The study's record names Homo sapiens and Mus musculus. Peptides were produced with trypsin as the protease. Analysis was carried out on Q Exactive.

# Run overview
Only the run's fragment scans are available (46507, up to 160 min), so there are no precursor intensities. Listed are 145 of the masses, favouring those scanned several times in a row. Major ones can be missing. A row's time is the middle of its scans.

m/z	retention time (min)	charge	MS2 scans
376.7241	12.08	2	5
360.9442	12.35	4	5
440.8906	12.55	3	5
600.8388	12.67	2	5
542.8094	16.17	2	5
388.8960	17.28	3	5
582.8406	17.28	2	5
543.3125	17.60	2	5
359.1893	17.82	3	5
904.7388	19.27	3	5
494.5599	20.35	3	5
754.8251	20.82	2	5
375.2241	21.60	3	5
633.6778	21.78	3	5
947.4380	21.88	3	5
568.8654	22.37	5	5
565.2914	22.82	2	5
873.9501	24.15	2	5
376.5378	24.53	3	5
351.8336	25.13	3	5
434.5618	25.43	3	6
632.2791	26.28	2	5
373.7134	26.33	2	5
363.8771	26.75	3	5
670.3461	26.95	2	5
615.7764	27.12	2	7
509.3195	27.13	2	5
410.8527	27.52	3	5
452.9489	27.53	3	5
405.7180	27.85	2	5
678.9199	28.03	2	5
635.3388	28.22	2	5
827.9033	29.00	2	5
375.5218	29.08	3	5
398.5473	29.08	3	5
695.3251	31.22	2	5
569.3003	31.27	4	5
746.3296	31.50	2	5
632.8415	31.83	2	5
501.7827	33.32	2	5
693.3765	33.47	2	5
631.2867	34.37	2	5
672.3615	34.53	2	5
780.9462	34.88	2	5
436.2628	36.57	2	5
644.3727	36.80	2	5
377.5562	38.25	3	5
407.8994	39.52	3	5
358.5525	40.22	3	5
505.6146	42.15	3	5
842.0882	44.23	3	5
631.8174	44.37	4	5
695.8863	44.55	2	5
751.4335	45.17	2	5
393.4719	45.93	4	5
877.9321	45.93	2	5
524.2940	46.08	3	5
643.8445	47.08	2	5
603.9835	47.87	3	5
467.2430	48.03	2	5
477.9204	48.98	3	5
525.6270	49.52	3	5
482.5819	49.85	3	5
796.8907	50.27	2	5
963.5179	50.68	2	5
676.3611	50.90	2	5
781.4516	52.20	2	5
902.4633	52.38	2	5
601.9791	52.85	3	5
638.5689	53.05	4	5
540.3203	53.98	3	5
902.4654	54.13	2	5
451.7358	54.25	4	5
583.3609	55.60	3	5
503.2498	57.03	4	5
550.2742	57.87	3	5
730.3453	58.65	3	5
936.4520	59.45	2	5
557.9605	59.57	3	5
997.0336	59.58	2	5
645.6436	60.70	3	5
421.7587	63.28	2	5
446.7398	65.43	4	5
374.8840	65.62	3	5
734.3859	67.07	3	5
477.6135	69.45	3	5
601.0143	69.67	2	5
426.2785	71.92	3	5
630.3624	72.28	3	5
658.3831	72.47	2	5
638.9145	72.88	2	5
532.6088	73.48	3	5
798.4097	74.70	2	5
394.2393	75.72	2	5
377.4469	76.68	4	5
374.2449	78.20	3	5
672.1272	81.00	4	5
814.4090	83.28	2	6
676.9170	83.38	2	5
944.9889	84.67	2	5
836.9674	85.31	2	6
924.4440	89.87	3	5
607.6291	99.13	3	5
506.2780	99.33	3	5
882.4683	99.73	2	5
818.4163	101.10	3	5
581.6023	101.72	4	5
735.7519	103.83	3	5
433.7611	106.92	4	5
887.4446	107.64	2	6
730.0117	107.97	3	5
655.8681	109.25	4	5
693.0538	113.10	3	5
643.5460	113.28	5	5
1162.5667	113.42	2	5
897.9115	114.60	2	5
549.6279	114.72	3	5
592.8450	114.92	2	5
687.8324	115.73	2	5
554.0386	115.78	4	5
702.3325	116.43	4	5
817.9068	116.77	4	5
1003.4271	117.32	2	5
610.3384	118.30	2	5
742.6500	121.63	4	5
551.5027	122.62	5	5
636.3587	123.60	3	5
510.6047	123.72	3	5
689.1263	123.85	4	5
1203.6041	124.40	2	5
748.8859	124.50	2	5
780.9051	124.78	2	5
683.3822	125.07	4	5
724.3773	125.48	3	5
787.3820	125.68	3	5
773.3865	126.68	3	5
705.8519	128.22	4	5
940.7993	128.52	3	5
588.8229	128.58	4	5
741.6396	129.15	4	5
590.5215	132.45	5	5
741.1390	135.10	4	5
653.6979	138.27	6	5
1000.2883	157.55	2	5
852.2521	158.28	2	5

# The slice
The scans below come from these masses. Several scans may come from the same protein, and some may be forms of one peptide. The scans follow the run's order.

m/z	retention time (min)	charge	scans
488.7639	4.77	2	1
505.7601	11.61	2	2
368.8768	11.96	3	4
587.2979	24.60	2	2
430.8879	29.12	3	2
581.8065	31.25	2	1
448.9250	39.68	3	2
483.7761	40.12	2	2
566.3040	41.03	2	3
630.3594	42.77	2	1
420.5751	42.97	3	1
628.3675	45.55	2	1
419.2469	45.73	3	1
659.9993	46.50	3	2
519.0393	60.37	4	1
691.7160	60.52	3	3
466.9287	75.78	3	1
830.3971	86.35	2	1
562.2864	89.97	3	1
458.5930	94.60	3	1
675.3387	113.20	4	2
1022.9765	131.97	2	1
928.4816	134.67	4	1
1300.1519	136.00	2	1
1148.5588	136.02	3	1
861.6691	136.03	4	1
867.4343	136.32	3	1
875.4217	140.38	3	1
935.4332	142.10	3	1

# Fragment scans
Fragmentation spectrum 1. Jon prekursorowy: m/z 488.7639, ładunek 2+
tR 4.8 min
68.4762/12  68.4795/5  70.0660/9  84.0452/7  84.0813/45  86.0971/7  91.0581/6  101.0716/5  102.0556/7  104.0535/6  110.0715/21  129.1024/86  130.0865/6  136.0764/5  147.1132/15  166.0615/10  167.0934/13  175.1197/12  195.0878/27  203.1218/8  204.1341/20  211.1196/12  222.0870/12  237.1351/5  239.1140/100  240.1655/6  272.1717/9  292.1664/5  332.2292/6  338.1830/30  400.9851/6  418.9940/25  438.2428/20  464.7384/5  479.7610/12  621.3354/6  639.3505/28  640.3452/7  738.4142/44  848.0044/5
First choice: THVGSYKGK - confident, 99%
Peak assignments: immonium K-NH3 (84.0813), immonium H (110.0715), y1-H2O (129.1024), y1-NH3 (130.0865), immonium Y (136.0764), y1 (147.1132), y2 (204.1341), a2 (211.1196), int(HV) (237.1351), b2 (239.1140), int(YK) (292.1664), y3 (332.2292), b3 (338.1830), y8^2+ (438.2428), prec-H2O^2+ (479.7610), y6-H2O (621.3354), y6 (639.3505), y7 (738.4142)

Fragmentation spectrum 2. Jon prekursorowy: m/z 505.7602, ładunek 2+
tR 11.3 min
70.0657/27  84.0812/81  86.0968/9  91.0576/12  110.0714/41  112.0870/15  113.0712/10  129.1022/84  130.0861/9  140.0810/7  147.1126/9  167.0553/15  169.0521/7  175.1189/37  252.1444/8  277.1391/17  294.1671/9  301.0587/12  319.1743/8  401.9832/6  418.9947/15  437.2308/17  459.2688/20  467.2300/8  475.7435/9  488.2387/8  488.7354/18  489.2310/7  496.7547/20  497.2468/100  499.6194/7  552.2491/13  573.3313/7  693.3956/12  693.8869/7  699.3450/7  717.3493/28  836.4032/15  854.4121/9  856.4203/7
First choice: HREEIGNR - fairly confident, 95%
Peak assignments: immonium L/I (86.0968), immonium H (110.0714), immonium R-NH3 (112.0870), y1 (175.1189), b2-NH3 (277.1391), b2 (294.1671), y7^2+ (437.2308), y4 (459.2688), prec-H2O^2+ (496.7547), prec-NH3^2+ (497.2468), b4 (552.2491), y6-H2O (699.3450), y6 (717.3493), b7 (836.4032), y7-NH3 (856.4203)

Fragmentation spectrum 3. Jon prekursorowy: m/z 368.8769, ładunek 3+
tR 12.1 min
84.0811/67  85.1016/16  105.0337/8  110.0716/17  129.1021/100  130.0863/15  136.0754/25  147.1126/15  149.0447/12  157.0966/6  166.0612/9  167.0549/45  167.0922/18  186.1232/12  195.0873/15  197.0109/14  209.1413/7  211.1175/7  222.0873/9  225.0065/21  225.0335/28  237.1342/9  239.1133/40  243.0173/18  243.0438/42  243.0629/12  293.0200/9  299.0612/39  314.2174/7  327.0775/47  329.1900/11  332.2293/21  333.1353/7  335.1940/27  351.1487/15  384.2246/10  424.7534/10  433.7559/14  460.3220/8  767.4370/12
Relative to scan 1, this peptide measures about 128.10 Da heavier. Recurring here: that scan's b2 and y1. Moved by the same mass: scan 1's y2 to 332.2293 (y3 here), y3 to 460.3220 (y4 here), y6 to 767.4370 (y7 here).
First choice: THVGSYKGKK - confident, 99%
Peak assignments: immonium K-NH3 (84.0811), immonium H (110.0716), y1-H2O (129.1021), y1-NH3 (130.0863), immonium Y (136.0754), y1 (147.1126), a2 (211.1175), b2 (239.1133), y3-H2O (314.2174), y3 (332.2293), y9^3+ (335.1940), y7^2+ (384.2246), y8-H2O^2+ (424.7534), y8^2+ (433.7559), y4 (460.3220), y7 (767.4370)

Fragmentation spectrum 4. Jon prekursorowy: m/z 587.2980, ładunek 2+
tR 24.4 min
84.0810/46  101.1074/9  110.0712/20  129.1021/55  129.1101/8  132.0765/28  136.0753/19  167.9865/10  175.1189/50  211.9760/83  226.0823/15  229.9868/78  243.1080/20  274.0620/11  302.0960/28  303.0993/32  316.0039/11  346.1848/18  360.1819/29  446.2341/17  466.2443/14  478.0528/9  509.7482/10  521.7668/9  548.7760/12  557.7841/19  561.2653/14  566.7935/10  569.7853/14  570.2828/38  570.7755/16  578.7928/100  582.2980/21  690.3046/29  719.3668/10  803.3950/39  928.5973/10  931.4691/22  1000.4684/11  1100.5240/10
First choice: NQKLEDAEAR - confident, 99%
Peak assignments: immonium K-NH3 (84.0810), immonium K (101.1074), y1 (175.1189), b2-NH3 (226.0823), b2 (243.1080), y4 (446.2341), y8^2+ (466.2443), y9-NH3^2+ (521.7668), y5 (561.2653), y6 (690.3046), y7 (803.3950)

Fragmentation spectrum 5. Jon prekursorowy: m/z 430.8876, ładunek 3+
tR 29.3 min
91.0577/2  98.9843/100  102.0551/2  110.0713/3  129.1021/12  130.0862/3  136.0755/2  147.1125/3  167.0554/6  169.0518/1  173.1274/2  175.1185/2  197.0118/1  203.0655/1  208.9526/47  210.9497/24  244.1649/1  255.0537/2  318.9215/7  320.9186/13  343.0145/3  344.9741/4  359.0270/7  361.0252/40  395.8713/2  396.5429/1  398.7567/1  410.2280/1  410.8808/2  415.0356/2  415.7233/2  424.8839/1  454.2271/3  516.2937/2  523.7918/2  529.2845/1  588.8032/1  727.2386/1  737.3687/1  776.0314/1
First choice: N(deam)EVRTHVGSYK - doubtful, 35%; alternatively NEVRTHVGSYK selected as M+1 - doubtful, 25%
Peak assignments for the first candidate: immonium E (102.0551), immonium H (110.0713), y1-H2O (129.1021), y1-NH3 (130.0862), immonium Y (136.0755), y1 (147.1125), prec-H2O^3+ (424.8839), y4 (454.2271), y9^2+ (523.7918)

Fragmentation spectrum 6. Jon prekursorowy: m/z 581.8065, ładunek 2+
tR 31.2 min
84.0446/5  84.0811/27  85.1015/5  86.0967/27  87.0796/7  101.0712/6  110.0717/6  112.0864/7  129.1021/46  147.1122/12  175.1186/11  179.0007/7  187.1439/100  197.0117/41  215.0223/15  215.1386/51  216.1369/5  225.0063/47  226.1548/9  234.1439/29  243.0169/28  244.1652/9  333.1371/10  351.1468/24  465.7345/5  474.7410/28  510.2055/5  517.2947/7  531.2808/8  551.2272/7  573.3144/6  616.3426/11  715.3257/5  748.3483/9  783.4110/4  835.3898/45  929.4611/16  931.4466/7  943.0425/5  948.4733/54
First choice: TLLSNERDSK - confident, 99%
Peak assignments: immonium E-H2O (84.0446), immonium K-NH3 (84.0811), immonium L/I (86.0967), immonium R-NH3 (112.0864), y1-H2O (129.1021), y1 (147.1122), a2 (187.1439), b2 (215.1386), y2-H2O (216.1369), y2 (234.1439), y8-H2O^2+ (465.7345), y8^2+ (474.7410), y9^2+ (531.2808), y6 (748.3483), y7 (835.3898), b8 (929.4611), y8-NH3 (931.4466), y8 (948.4733)

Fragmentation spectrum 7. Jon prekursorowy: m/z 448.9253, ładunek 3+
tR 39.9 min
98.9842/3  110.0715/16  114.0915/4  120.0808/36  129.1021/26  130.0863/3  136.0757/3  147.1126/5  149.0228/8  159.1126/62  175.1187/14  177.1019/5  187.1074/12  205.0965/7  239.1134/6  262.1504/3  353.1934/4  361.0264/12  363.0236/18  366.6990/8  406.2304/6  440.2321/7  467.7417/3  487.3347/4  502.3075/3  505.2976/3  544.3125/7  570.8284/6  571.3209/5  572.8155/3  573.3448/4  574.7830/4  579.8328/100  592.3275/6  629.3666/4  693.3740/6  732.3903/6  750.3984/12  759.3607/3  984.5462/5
First choice: SVASREEVAIKR - confident, 99%
Peak assignments: a2 (159.1126), y1 (175.1187), b2 (187.1074), y4 (487.3347), y9^2+ (544.3125), y10-H2O^2+ (570.8284), y10-NH3^2+ (571.3209), y10^2+ (579.8328), y11^2+ (629.3666), b7 (759.3607)

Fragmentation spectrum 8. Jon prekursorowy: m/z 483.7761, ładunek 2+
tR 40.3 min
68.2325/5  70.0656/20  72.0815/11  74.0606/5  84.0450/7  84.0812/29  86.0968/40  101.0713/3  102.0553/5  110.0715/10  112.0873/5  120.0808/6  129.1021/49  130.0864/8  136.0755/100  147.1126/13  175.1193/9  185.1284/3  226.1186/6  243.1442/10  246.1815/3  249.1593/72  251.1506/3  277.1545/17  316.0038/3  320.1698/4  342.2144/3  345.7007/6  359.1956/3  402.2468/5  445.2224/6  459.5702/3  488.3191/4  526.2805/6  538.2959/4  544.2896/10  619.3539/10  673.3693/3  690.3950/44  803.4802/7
First choice: YLAMNKVK - confident, 99%
Peak assignments: immonium V (72.0815), immonium K-NH3 (84.0812), immonium L/I (86.0968), y1-H2O (129.1021), y1-NH3 (130.0864), immonium Y (136.0755), y1 (147.1126), int(LA) (185.1284), int(NK) (243.1442), y2 (246.1815), a2 (249.1593), b2 (277.1545), int(NKV) (342.2144), y6^2+ (345.7007), y7^2+ (402.2468), int(AMNK) (445.2224), y4 (488.3191), y5 (619.3539), y6-NH3 (673.3693), y6 (690.3950), y7 (803.4802)

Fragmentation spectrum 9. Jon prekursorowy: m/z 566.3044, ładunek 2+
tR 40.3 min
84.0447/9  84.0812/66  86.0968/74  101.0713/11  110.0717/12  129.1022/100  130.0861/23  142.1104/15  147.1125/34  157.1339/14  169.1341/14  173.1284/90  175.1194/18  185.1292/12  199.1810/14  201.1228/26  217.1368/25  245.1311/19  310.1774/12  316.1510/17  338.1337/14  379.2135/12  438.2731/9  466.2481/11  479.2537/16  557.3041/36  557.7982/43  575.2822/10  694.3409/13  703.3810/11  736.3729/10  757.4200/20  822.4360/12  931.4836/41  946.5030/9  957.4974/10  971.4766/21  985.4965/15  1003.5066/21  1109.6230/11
First choice: none found

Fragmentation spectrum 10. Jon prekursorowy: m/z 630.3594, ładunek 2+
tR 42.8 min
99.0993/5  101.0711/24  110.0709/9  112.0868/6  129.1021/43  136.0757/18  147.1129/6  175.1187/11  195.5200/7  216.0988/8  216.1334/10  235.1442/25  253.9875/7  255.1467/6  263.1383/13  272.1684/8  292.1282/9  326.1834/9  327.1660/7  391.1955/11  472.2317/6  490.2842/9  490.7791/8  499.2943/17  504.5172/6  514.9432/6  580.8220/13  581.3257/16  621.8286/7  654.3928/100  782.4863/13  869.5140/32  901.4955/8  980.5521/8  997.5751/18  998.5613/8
First choice: VYQSKPATLPR - confident, 99%
Peak assignments: immonium Q (101.0711), immonium R-NH3 (112.0868), immonium Y (136.0757), y1 (175.1187), int(QS) (216.0988), int(SK) (216.1334), a2 (235.1442), y2-NH3 (255.1467), b2 (263.1383), y2 (272.1684), int(YQ) (292.1282), b3 (391.1955), y9-H2O^2+ (490.2842), y9-NH3^2+ (490.7791), y9^2+ (499.2943), y10^2+ (580.8220), y10^2+ 13C (581.3257), y6 (654.3928), y7 (782.4863), y8 (869.5140), y9-NH3 (980.5521), y9 (997.5751)

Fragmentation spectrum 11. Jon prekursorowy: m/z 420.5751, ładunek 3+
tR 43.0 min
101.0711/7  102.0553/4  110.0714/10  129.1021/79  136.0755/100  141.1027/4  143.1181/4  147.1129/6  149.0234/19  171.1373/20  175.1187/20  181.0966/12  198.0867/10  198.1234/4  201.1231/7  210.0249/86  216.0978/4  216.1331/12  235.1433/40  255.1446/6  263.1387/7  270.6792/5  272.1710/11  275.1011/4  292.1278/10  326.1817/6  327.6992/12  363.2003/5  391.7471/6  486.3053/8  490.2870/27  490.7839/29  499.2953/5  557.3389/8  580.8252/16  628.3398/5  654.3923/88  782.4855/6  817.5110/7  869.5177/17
The same neutral mass as scan 10, in a different charge state and at about the same time. Shared peaks include that scan's b2, y1, y2, y6, y7, y8, y9^2+ and y10^2+.
First choice: VYQSKPATLPR - confident, 99%
Peak assignments: immonium Q (101.0711), immonium Y (136.0755), y1 (175.1187), int(QS-H2O) (198.0867), int(SK-H2O) (198.1234), int(QS) (216.0978), int(SK) (216.1331), a2 (235.1433), y2-NH3 (255.1446), b2 (263.1387), y2 (272.1710), int(YQ) (292.1278), y6^2+ (327.6992), a3 (363.2003), y7^2+ (391.7471), y4 (486.3053), y9-H2O^2+ (490.2870), y9-NH3^2+ (490.7839), y9^2+ (499.2953), y5 (557.3389), y10^2+ (580.8252), y6 (654.3923), y7 (782.4855), y8 (869.5177)

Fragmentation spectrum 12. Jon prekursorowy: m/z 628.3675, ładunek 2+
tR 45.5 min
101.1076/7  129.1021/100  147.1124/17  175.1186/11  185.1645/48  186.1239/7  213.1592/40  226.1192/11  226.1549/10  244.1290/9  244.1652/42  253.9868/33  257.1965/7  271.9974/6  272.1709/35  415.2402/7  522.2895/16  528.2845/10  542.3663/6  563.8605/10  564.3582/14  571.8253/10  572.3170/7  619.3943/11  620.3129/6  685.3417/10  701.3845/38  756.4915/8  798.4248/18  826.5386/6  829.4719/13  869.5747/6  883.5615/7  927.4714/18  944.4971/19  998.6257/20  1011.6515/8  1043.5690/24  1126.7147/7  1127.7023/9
First choice: LVVDKPEQTVK - confident, 99%
Peak assignments: immonium K (101.1076), y1-H2O (129.1021), y1 (147.1124), a2 (185.1645), b2 (213.1592), y7^2+ (415.2402), y9^2+ (522.2895), y10^2+ (571.8253), y6 (701.3845), y7 (829.4719), y8-NH3 (927.4714), y8 (944.4971), y9 (1043.5690)
Probable second peptide in the scan: KKELTLLGKPK [z=2] - y2 (244.1652), b2 (257.1965), y5 (542.3663), y7 (756.4915), b7 (826.5386), y8 (869.5747), b8 (883.5615), y9 (998.6257), b9 (1011.6515), y10 (1126.7147)

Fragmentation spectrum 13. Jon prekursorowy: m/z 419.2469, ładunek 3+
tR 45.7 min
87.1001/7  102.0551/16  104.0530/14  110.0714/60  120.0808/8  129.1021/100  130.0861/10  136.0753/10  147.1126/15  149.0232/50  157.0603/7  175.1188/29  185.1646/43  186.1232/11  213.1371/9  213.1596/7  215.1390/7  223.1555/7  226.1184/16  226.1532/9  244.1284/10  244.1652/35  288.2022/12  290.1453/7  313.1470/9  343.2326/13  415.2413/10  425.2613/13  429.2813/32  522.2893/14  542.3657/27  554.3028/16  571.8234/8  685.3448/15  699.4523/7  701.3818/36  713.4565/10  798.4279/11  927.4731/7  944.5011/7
The same neutral mass as scan 12, in a different charge state and at about the same time. The peaks in common include that scan's b2, y1, y6, y7^2+, y8, y9^2+ and y10^2+.
First choice: LVVDKPEQTVK - confident, 99%
Peak assignments: immonium E (102.0551), y1-H2O (129.1021), y1-NH3 (130.0861), y1 (147.1126), a2 (185.1646), b2 (213.1596), y7^2+ (415.2413), y9^2+ (522.2893), y10^2+ (571.8234), y6 (701.3818), y8-NH3 (927.4731), y8 (944.5011)

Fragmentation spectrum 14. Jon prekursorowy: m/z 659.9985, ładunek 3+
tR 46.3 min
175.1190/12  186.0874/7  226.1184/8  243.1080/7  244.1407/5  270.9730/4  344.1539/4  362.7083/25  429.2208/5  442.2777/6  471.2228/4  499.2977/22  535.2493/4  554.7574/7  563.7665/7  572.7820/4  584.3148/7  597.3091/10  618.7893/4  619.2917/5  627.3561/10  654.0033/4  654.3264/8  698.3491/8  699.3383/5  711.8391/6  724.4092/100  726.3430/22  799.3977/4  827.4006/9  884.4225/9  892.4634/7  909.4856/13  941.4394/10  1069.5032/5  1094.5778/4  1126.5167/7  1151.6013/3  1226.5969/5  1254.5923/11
First choice: SRQGPAETGGQGQPQGPGLR - confident, 99%
Peak assignments: y1 (175.1190), int(QG) (186.0874), int(QP) (226.1184), int(GGQ) (243.1080), b2 (244.1407), int(TGGQ) (344.1539), y7^2+ (362.7083), b4 (429.2208), y4 (442.2777), b10^2+ (471.2228), y5 (499.2977), b11^2+ (535.2493), b12-H2O^2+ (554.7574), b12^2+ (563.7665), b6 (597.3091), b13-H2O^2+ (618.7893), b13-H2O^2+ 13C (619.2917), y6 (627.3561), prec-H2O^3+ (654.0033), prec-NH3^3+ (654.3264), y7 (724.4092), b8 (827.4006), b9 (884.4225), y9-NH3 (892.4634), y9 (909.4856), b10 (941.4394), b11 (1069.5032), y11 (1094.5778), b12 (1126.5167), y12 (1151.6013), b13 (1254.5923)

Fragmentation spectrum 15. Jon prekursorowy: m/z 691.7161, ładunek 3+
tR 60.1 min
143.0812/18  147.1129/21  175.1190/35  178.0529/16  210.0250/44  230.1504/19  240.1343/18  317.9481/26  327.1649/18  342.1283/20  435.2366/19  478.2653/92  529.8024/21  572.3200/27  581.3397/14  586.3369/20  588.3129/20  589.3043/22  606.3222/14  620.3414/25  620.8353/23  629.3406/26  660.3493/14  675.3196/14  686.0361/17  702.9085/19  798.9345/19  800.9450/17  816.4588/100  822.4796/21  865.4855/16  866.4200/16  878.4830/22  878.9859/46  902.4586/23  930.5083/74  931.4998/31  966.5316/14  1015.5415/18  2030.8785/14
First choice: AATTKADKDIKNPIQPSFK - confident, 99%
Peak assignments: b2 (143.0812), y1 (147.1129), int(TK) (230.1504), b4-H2O (327.1649), y4 (478.2653), y9^2+ (529.8024), b11^2+ (572.3200), y10^2+ (586.3369), y5-H2O (588.3129), y5-NH3 (589.3043), y5 (606.3222), b12-H2O^2+ (620.3414), b12-NH3^2+ (620.8353), b12^2+ (629.3406), prec-NH3^3+ (686.0361), y14^2+ (800.9450), y7 (816.4588), b9 (902.4586), y8 (930.5083), b10 (1015.5415)

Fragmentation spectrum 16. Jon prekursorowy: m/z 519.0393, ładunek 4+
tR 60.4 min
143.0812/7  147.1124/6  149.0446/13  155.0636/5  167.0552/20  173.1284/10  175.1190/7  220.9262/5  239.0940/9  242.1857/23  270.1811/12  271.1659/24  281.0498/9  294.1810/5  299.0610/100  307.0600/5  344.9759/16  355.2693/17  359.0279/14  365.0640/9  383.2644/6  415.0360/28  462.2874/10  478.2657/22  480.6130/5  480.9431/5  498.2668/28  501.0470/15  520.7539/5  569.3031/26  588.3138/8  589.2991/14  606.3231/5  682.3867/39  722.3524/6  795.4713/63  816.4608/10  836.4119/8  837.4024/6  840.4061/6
The same neutral mass as scan 15, at another charge and at about the same time. Shared peaks include scan 15's b2, y1, y4, y5 and y7.
First choice: AATTKADKDIKNPIQPSFK - fairly confident, 90%
Peak assignments: b2 (143.0812), y1 (147.1124), y2 (294.1810), y4 (478.2657), y5-H2O (588.3138), y5-NH3 (589.2991), y5 (606.3231), y7 (816.4608)

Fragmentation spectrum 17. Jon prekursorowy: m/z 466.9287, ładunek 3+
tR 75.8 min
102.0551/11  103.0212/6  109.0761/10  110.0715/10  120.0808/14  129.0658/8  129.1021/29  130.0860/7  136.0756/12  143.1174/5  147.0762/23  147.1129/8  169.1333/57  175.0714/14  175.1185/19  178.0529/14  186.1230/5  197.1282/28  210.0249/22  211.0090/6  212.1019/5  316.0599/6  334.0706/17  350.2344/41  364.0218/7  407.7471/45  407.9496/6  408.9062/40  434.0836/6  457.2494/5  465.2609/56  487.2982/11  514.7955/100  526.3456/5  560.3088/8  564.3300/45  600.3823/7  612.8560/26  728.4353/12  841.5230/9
First choice: SSPVVN(deam)DGVVRLR - confident, 99%
Peak assignments: a2 (147.0762), int(PV-CO) (169.1333), b2 (175.0714), y1 (175.1185), int(PV) (197.1282), y6^2+ (350.2344), y7^2+ (407.7471), y11^3+ (408.9062), y8^2+ (465.2609), y9^2+ (514.7955), y4-NH3 (526.3456), y10^2+ (564.3300), y11^2+ (612.8560)

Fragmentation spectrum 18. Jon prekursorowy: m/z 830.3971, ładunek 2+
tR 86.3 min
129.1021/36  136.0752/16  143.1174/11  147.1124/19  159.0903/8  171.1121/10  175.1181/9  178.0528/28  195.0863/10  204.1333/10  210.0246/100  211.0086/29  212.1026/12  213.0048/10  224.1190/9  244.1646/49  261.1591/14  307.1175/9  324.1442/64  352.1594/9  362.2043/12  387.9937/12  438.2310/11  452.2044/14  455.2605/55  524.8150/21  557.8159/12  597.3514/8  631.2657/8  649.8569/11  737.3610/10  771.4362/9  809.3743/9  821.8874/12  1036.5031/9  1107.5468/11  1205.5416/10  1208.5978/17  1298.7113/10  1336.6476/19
First choice: WHQTADFGYVPNPK - confident, 99%
Peak assignments: y1-H2O (129.1021), immonium Y (136.0752), y1 (147.1124), immonium W (159.0903), int(PN) (212.1026), y2 (244.1646), b2 (324.1442), y4-NH3 (438.2310), b3 (452.2044), y4 (455.2605), y13^2+ (737.3610), prec-NH3^2+ (821.8874), y9 (1036.5031), y10 (1107.5468), b10 (1205.5416), y11 (1208.5978), y12 (1336.6476)

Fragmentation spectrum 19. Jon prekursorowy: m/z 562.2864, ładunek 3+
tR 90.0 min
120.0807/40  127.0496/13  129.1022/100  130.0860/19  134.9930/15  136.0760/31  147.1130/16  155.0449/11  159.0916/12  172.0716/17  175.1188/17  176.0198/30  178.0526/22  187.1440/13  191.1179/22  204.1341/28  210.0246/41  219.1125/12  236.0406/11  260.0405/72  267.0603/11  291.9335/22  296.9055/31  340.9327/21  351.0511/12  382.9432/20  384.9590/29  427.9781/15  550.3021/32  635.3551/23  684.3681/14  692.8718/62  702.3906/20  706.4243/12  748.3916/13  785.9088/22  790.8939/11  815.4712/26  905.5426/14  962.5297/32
First choice: NGEN(deam)GIHFLLNRDGK - confident, 99%
Peak assignments: immonium F (120.0807), y1-H2O (129.1022), y1-NH3 (130.0860), y1 (147.1130), b2-NH3 (155.0449), b2 (172.0716), y2 (204.1341), y9^2+ (550.3021), y11^2+ (635.3551), y6-H2O (684.3681), y12^2+ (692.8718), y6 (702.3906), y13-H2O^2+ (748.3916), y14^2+ (785.9088), y7 (815.4712), y8 (962.5297)

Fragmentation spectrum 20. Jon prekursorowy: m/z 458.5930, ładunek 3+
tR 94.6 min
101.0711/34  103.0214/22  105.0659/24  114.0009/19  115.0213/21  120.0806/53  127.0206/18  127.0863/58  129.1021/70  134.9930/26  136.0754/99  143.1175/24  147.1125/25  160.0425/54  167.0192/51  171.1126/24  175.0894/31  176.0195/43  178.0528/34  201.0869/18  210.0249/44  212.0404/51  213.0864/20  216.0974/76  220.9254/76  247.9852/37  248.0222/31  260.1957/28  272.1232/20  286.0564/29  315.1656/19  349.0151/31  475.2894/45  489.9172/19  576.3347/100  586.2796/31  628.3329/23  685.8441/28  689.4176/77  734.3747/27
First choice: SQVAEAVLTSQLK - confident, 99%
Peak assignments: immonium Q (101.0711), y1-H2O (129.1021), y1 (147.1125), b2 (216.0974), y2 (260.1957), int(AEA) (272.1232), b3 (315.1656), y4 (475.2894), y5 (576.3347), b6 (586.2796), y6 (689.4176)

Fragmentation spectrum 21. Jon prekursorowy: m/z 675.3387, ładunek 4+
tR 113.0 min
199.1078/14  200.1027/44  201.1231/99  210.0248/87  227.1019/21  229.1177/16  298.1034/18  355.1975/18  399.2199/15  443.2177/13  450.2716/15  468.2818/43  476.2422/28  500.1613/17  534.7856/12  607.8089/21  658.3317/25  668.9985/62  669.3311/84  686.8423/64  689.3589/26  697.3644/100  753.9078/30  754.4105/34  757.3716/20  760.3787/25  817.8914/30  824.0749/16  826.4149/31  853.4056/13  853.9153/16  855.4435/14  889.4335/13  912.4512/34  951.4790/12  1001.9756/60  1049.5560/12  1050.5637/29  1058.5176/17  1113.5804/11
First choice: EVPEKLPEAADFGTTSSLHFVHMR - confident, 99%
Peak assignments: a2 (201.1231), b2 (229.1177), int(PEK) (355.1975), y3 (443.2177), int(PEKL) (468.2818), y10^2+ (607.8089), y11^2+ (658.3317), y12^2+ (686.8423), y5 (689.3589), y13^2+ (760.3787), y14^2+ (817.8914), y22^3+ (824.0749), y6 (826.4149), y15^2+ (853.4056), y18^2+ (1001.9756), y19^2+ (1058.5176)

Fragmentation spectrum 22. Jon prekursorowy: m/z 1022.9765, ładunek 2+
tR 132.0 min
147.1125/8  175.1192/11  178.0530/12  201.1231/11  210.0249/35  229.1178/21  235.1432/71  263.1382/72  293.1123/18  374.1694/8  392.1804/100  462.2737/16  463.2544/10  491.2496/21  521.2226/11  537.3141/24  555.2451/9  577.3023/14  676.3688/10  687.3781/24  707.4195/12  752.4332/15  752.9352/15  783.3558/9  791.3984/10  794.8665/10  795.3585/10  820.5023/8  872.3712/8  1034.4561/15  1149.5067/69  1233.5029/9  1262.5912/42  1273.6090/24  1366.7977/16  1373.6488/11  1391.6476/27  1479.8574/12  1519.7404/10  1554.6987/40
First choice: YVEVYEINN(deam)EDVDALMK - tentative, 50%; alternatively YVEVYEIN(deam)NEDVDALMK - tentative, 45%
Peak assignments for the first candidate: y1 (147.1125), int(VE-CO) (201.1231), int(VE) (229.1178), a2 (235.1432), b2 (263.1382), int(YE) (293.1123), b3-H2O (374.1694), b3 (392.1804), y4 (462.2737), a4 (463.2544), b4 (491.2496), int(EVYE) (521.2226), y5 (577.3023), y6 (676.3688), b6 (783.3558), y7 (791.3984), y10 (1149.5067), y11 (1262.5912), y13 (1554.6987)

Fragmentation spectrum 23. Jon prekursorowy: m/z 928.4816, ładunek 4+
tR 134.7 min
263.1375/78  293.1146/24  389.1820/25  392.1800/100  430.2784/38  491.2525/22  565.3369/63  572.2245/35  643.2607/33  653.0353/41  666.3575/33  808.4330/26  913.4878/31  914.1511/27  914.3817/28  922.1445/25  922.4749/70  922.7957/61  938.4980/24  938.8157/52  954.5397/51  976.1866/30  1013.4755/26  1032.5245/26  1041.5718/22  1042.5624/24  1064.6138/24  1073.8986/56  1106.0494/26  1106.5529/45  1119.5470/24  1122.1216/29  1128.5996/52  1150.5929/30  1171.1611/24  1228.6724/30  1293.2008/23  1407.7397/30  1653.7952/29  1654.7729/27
First choice: YVEVYEINNEDVDALMKSLQVKSSPVVNDGVVR selected as M+2 - fairly confident, 85%
Peak assignments: b2 (263.1375), b3 (392.1800), y4 (430.2784), b4 (491.2525), y26^3+ (938.4980), y9 (954.5397), y27^3+ (976.1866), b17^2+ (1013.4755), y10 (1041.5718), y30^3+ (1106.5529), y11 (1128.5996), y22^2+ (1171.1611), y23^2+ (1228.6724), y24^2+ (1293.2008)

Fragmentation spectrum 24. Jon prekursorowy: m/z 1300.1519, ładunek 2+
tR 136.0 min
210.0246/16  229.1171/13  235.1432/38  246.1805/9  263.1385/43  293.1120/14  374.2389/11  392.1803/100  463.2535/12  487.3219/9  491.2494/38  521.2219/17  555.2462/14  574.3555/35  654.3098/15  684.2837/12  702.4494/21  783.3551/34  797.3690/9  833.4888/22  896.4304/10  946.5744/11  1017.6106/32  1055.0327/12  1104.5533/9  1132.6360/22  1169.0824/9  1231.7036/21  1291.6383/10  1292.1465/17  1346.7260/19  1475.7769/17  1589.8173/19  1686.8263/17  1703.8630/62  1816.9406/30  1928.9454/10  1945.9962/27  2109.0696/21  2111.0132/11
First choice: YVEVYEINNEDVDALMKSLQVK - confident, 99%
Peak assignments: int(VE) (229.1171), a2 (235.1432), y2 (246.1805), b2 (263.1385), int(YE) (293.1120), y3 (374.2389), b3 (392.1803), a4 (463.2535), y4 (487.3219), b4 (491.2494), int(EVYE) (521.2219), y5 (574.3555), b5 (654.3098), y6 (702.4494), b6 (783.3551), y7 (833.4888), b7 (896.4304), y8 (946.5744), y9 (1017.6106), y18^2+ (1055.0327), y19^2+ (1104.5533), y10 (1132.6360), y20^2+ (1169.0824), y11 (1231.7036), prec-NH3^2+ (1291.6383), prec-NH3^2+ 13C (1292.1465), y12 (1346.7260), y13 (1475.7769), y14 (1589.8173), y15-NH3 (1686.8263), y15 (1703.8630), y16 (1816.9406), y17-NH3 (1928.9454), y17 (1945.9962)

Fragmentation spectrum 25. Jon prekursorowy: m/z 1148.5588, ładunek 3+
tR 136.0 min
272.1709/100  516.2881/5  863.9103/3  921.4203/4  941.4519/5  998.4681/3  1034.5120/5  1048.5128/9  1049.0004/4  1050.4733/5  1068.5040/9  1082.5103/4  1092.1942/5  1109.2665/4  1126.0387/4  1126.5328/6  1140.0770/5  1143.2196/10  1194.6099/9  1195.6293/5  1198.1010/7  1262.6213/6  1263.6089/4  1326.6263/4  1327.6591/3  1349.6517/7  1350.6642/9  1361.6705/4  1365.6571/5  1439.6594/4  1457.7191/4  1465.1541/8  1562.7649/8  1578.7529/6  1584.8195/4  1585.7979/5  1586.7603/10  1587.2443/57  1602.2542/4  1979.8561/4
First choice: GLAPEVADRIGDYVQC(cam)HGGVSLVEQMFQDPR - fairly confident, 90%
Peak assignments: y2 (272.1709), b16-H2O^2+ (863.9103), y7 (921.4203), b17^2+ (941.4519), b19^2+ (998.4681), y8 (1050.4733), b21-H2O^2+ (1082.5103), b12 (1194.6099), y10 (1262.6213), y11 (1349.6517), y11 13C (1350.6642), y14 (1562.7649), b15 (1584.8195), b29^2+ (1586.7603)

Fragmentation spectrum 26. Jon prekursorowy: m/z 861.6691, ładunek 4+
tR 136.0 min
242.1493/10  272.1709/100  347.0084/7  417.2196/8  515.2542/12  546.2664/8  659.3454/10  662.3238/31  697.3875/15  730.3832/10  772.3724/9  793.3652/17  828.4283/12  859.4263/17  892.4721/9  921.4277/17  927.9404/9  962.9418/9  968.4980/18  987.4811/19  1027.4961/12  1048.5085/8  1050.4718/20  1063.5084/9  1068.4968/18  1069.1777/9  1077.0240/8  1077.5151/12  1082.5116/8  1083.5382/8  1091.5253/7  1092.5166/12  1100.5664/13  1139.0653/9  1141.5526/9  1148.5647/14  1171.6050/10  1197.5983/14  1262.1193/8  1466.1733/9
Same neutral mass as scan 25, at another charge and at about the same time. Shared peaks include scan 25's y2, y7 and y8.
First choice: GLAPEVADRIGDYVQC(cam)HGGVSLVEQMFQDPR - fairly confident, 90%
Peak assignments: b3 (242.1493), y2 (272.1709), y4 (515.2542), y5 (662.3238), y6 (793.3652), y7 (921.4277), y8 (1050.4718), b21-H2O^2+ (1082.5116), b21^2+ (1091.5253), b22-H2O^2+ (1139.0653), b23^2+ (1197.5983), b24^2+ (1262.1193)

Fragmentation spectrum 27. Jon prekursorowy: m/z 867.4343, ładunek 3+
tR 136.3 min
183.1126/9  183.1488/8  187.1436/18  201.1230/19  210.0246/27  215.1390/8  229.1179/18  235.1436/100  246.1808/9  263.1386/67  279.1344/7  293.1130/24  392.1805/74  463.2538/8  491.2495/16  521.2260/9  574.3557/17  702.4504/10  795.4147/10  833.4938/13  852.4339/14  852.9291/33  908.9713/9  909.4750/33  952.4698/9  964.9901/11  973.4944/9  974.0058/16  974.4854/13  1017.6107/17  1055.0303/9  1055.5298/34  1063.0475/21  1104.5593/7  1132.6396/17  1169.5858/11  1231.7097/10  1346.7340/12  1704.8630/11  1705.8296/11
Against scan 24, the neutral mass is about 0.99 Da heavier. Recurring here: that scan's y2, y5, y6, y7, y9, y10, y11 and y12. Shifted by that mass, divided by the ion's charge: scan 24's y15 to 1704.8630, y18^2+ to 1055.5298, y20^2+ to 1169.5858.
First choice: YVEVYEIN(deam)NEDVDALMKSLQVK - tentative, 55%; alternatively YVEVYEINNEDVDALMKSLQVK selected as M+1 - tentative, 40%
Peak assignments for the first candidate: int(SL-H2O) (183.1126), int(SL) (201.1230), int(VE) (229.1179), a2 (235.1436), y2 (246.1808), b2 (263.1386), int(YE) (293.1130), b3 (392.1805), a4 (463.2538), b4 (491.2495), int(EVYE) (521.2260), y5 (574.3557), y6 (702.4504), y14^2+ (795.4147), y7 (833.4938), y15^2+ (852.9291), y16^2+ (909.4750), y17-H2O^2+ (964.9901), y9 (1017.6107), y18^2+ (1055.5298), y10 (1132.6396), y20^2+ (1169.5858), y11 (1231.7097), y12 (1346.7340), y15 (1704.8630)

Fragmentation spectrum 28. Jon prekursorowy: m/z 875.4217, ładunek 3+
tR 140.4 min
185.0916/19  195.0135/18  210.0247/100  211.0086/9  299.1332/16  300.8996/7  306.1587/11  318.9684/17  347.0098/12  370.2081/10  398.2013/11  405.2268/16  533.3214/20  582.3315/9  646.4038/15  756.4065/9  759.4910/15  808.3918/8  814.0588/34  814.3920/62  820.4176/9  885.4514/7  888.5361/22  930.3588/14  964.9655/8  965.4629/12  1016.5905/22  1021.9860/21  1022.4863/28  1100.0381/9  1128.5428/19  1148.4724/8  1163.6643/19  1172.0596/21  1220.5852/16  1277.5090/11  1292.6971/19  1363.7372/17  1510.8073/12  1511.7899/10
First choice: (ac)-AAPSGGVNC(cam)EEFAEFQELLKVMR - confident, 99%
Peak assignments: b2 (185.0916), int(PSGG) (299.1332), y2 (306.1587), int(PSGGV) (398.2013), y3 (405.2268), y4 (533.3214), y9^2+ (582.3315), y5 (646.4038), y6 (759.4910), y21^3+ (814.0588), y21^3+ 13C (814.3920), y7 (888.5361), y15^2+ (964.9655), y15^2+ 13C (965.4629), y8 (1016.5905), y16^2+ (1021.9860), y16^2+ 13C (1022.4863), y18^2+ (1100.0381), y19^2+ (1128.5428), y9 (1163.6643), y20^2+ (1172.0596), y21^2+ (1220.5852), y10 (1292.6971), y11 (1363.7372), y12 (1510.8073)

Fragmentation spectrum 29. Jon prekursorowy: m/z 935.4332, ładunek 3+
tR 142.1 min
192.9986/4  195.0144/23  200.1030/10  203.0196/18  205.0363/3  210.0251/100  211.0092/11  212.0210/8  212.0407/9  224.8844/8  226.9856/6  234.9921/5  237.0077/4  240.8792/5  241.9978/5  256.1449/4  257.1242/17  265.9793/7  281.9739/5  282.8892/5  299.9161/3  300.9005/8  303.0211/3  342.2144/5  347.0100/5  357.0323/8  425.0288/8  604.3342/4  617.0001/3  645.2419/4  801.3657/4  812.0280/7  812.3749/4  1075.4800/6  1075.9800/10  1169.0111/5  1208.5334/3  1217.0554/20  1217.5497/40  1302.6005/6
First choice: AQGLPWSC(cam)TMEDVLNFFSDC(cam)RIR selected as M+2 - doubtful, 35%; alternatively AQGLPWSC(cam)TMEDVLN(deam)FFSDC(cam)RIR selected as M+1 - doubtful, 20%
Peak assignments for the first candidate: b2 (200.1030), b3 (257.1242), y4 (604.3342), y17^2+ (1075.4800), y17^2+ 13C (1075.9800), y19-NH3^2+ (1208.5334)

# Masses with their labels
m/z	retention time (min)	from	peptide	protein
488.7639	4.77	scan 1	THVGSYKGK	GRSF1
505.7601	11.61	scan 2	HREEIGNR	GRSF1
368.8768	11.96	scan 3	THVGSYKGKK	GRSF1
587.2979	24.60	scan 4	NQKLEDAEAR	MIEF1
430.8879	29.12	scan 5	N(deam)EVRTHVGSYK (only a guess)	GRSF1, if the peptide is right
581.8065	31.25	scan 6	TLLSNERDSK	MTNAP1
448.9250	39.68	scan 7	SVASREEVAIKR	HARS2
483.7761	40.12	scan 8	YLAMNKVK	HARS2
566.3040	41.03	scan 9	unlabelled	-
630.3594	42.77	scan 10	VYQSKPATLPR	MTNAP1
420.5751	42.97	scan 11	VYQSKPATLPR	MTNAP1
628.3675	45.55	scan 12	LVVDKPEQTVK	MTNAP1
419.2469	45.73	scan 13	LVVDKPEQTVK	MTNAP1
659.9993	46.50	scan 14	SRQGPAETGGQGQPQGPGLR	SCO2
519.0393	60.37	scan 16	AATTKADKDIKNPIQPSFK	MTNAP1
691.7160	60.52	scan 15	AATTKADKDIKNPIQPSFK	MTNAP1
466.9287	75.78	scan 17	SSPVVN(deam)DGVVRLR	GRSF1
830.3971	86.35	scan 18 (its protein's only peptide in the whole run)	WHQTADFGYVPNPK	SIAE (rests on one peptide)
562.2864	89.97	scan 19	NGEN(deam)GIHFLLNRDGK	GRSF1
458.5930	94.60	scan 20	SQVAEAVLTSQLK	HARS2
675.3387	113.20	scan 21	EVPEKLPEAADFGTTSSLHFVHMR	GRSF1
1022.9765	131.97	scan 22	YVEVYEINN(deam)EDVDALMK (site uncertain)	GRSF1
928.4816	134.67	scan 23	YVEVYEINNEDVDALMKSLQVKSSPVVNDGVVR selected as M+2	GRSF1
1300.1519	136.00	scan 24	YVEVYEINNEDVDALMKSLQVK	GRSF1
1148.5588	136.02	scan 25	GLAPEVADRIGDYVQC(cam)HGGVSLVEQMFQDPR	HARS2
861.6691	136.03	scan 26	GLAPEVADRIGDYVQC(cam)HGGVSLVEQMFQDPR	HARS2
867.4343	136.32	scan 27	YVEVYEIN(deam)NEDVDALMKSLQVK (uncertain)	GRSF1
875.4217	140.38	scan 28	(ac)-AAPSGGVNC(cam)EEFAEFQELLKVMR	MIX23
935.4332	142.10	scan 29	AQGLPWSC(cam)TMEDVLNFFSDC(cam)RIR selected as M+2 (only a guess)	GRSF1, if the peptide is right

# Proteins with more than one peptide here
- Scans 1, 2, 3, 17, 19, 21, 22, 23, 24 and 27: 9 peptides of G-rich sequence factor 1 (GRSF1, Q12849). These scans cover residues 177-191, 221-255, 310-317, 331-340 and 383-406 of its 480 residues. Scans 5 and 29 may belong here too.
- Scans 6, 10, 11, 12, 13, 15 and 16: 4 peptides of Mitochondrial nucleoid-associated protein 1 (MTNAP1, Q9BSJ5). These scans cover residues 41-51, 81-91, 103-121 and 244-253 of its 609 residues.
- Scans 7, 8, 20, 25 and 26: 4 peptides of Histidine--tRNA ligase, mitochondrial (HARS2, P49590). These scans cover residues 35-47, 139-146, 259-289 and 481-492 of its 506 residues.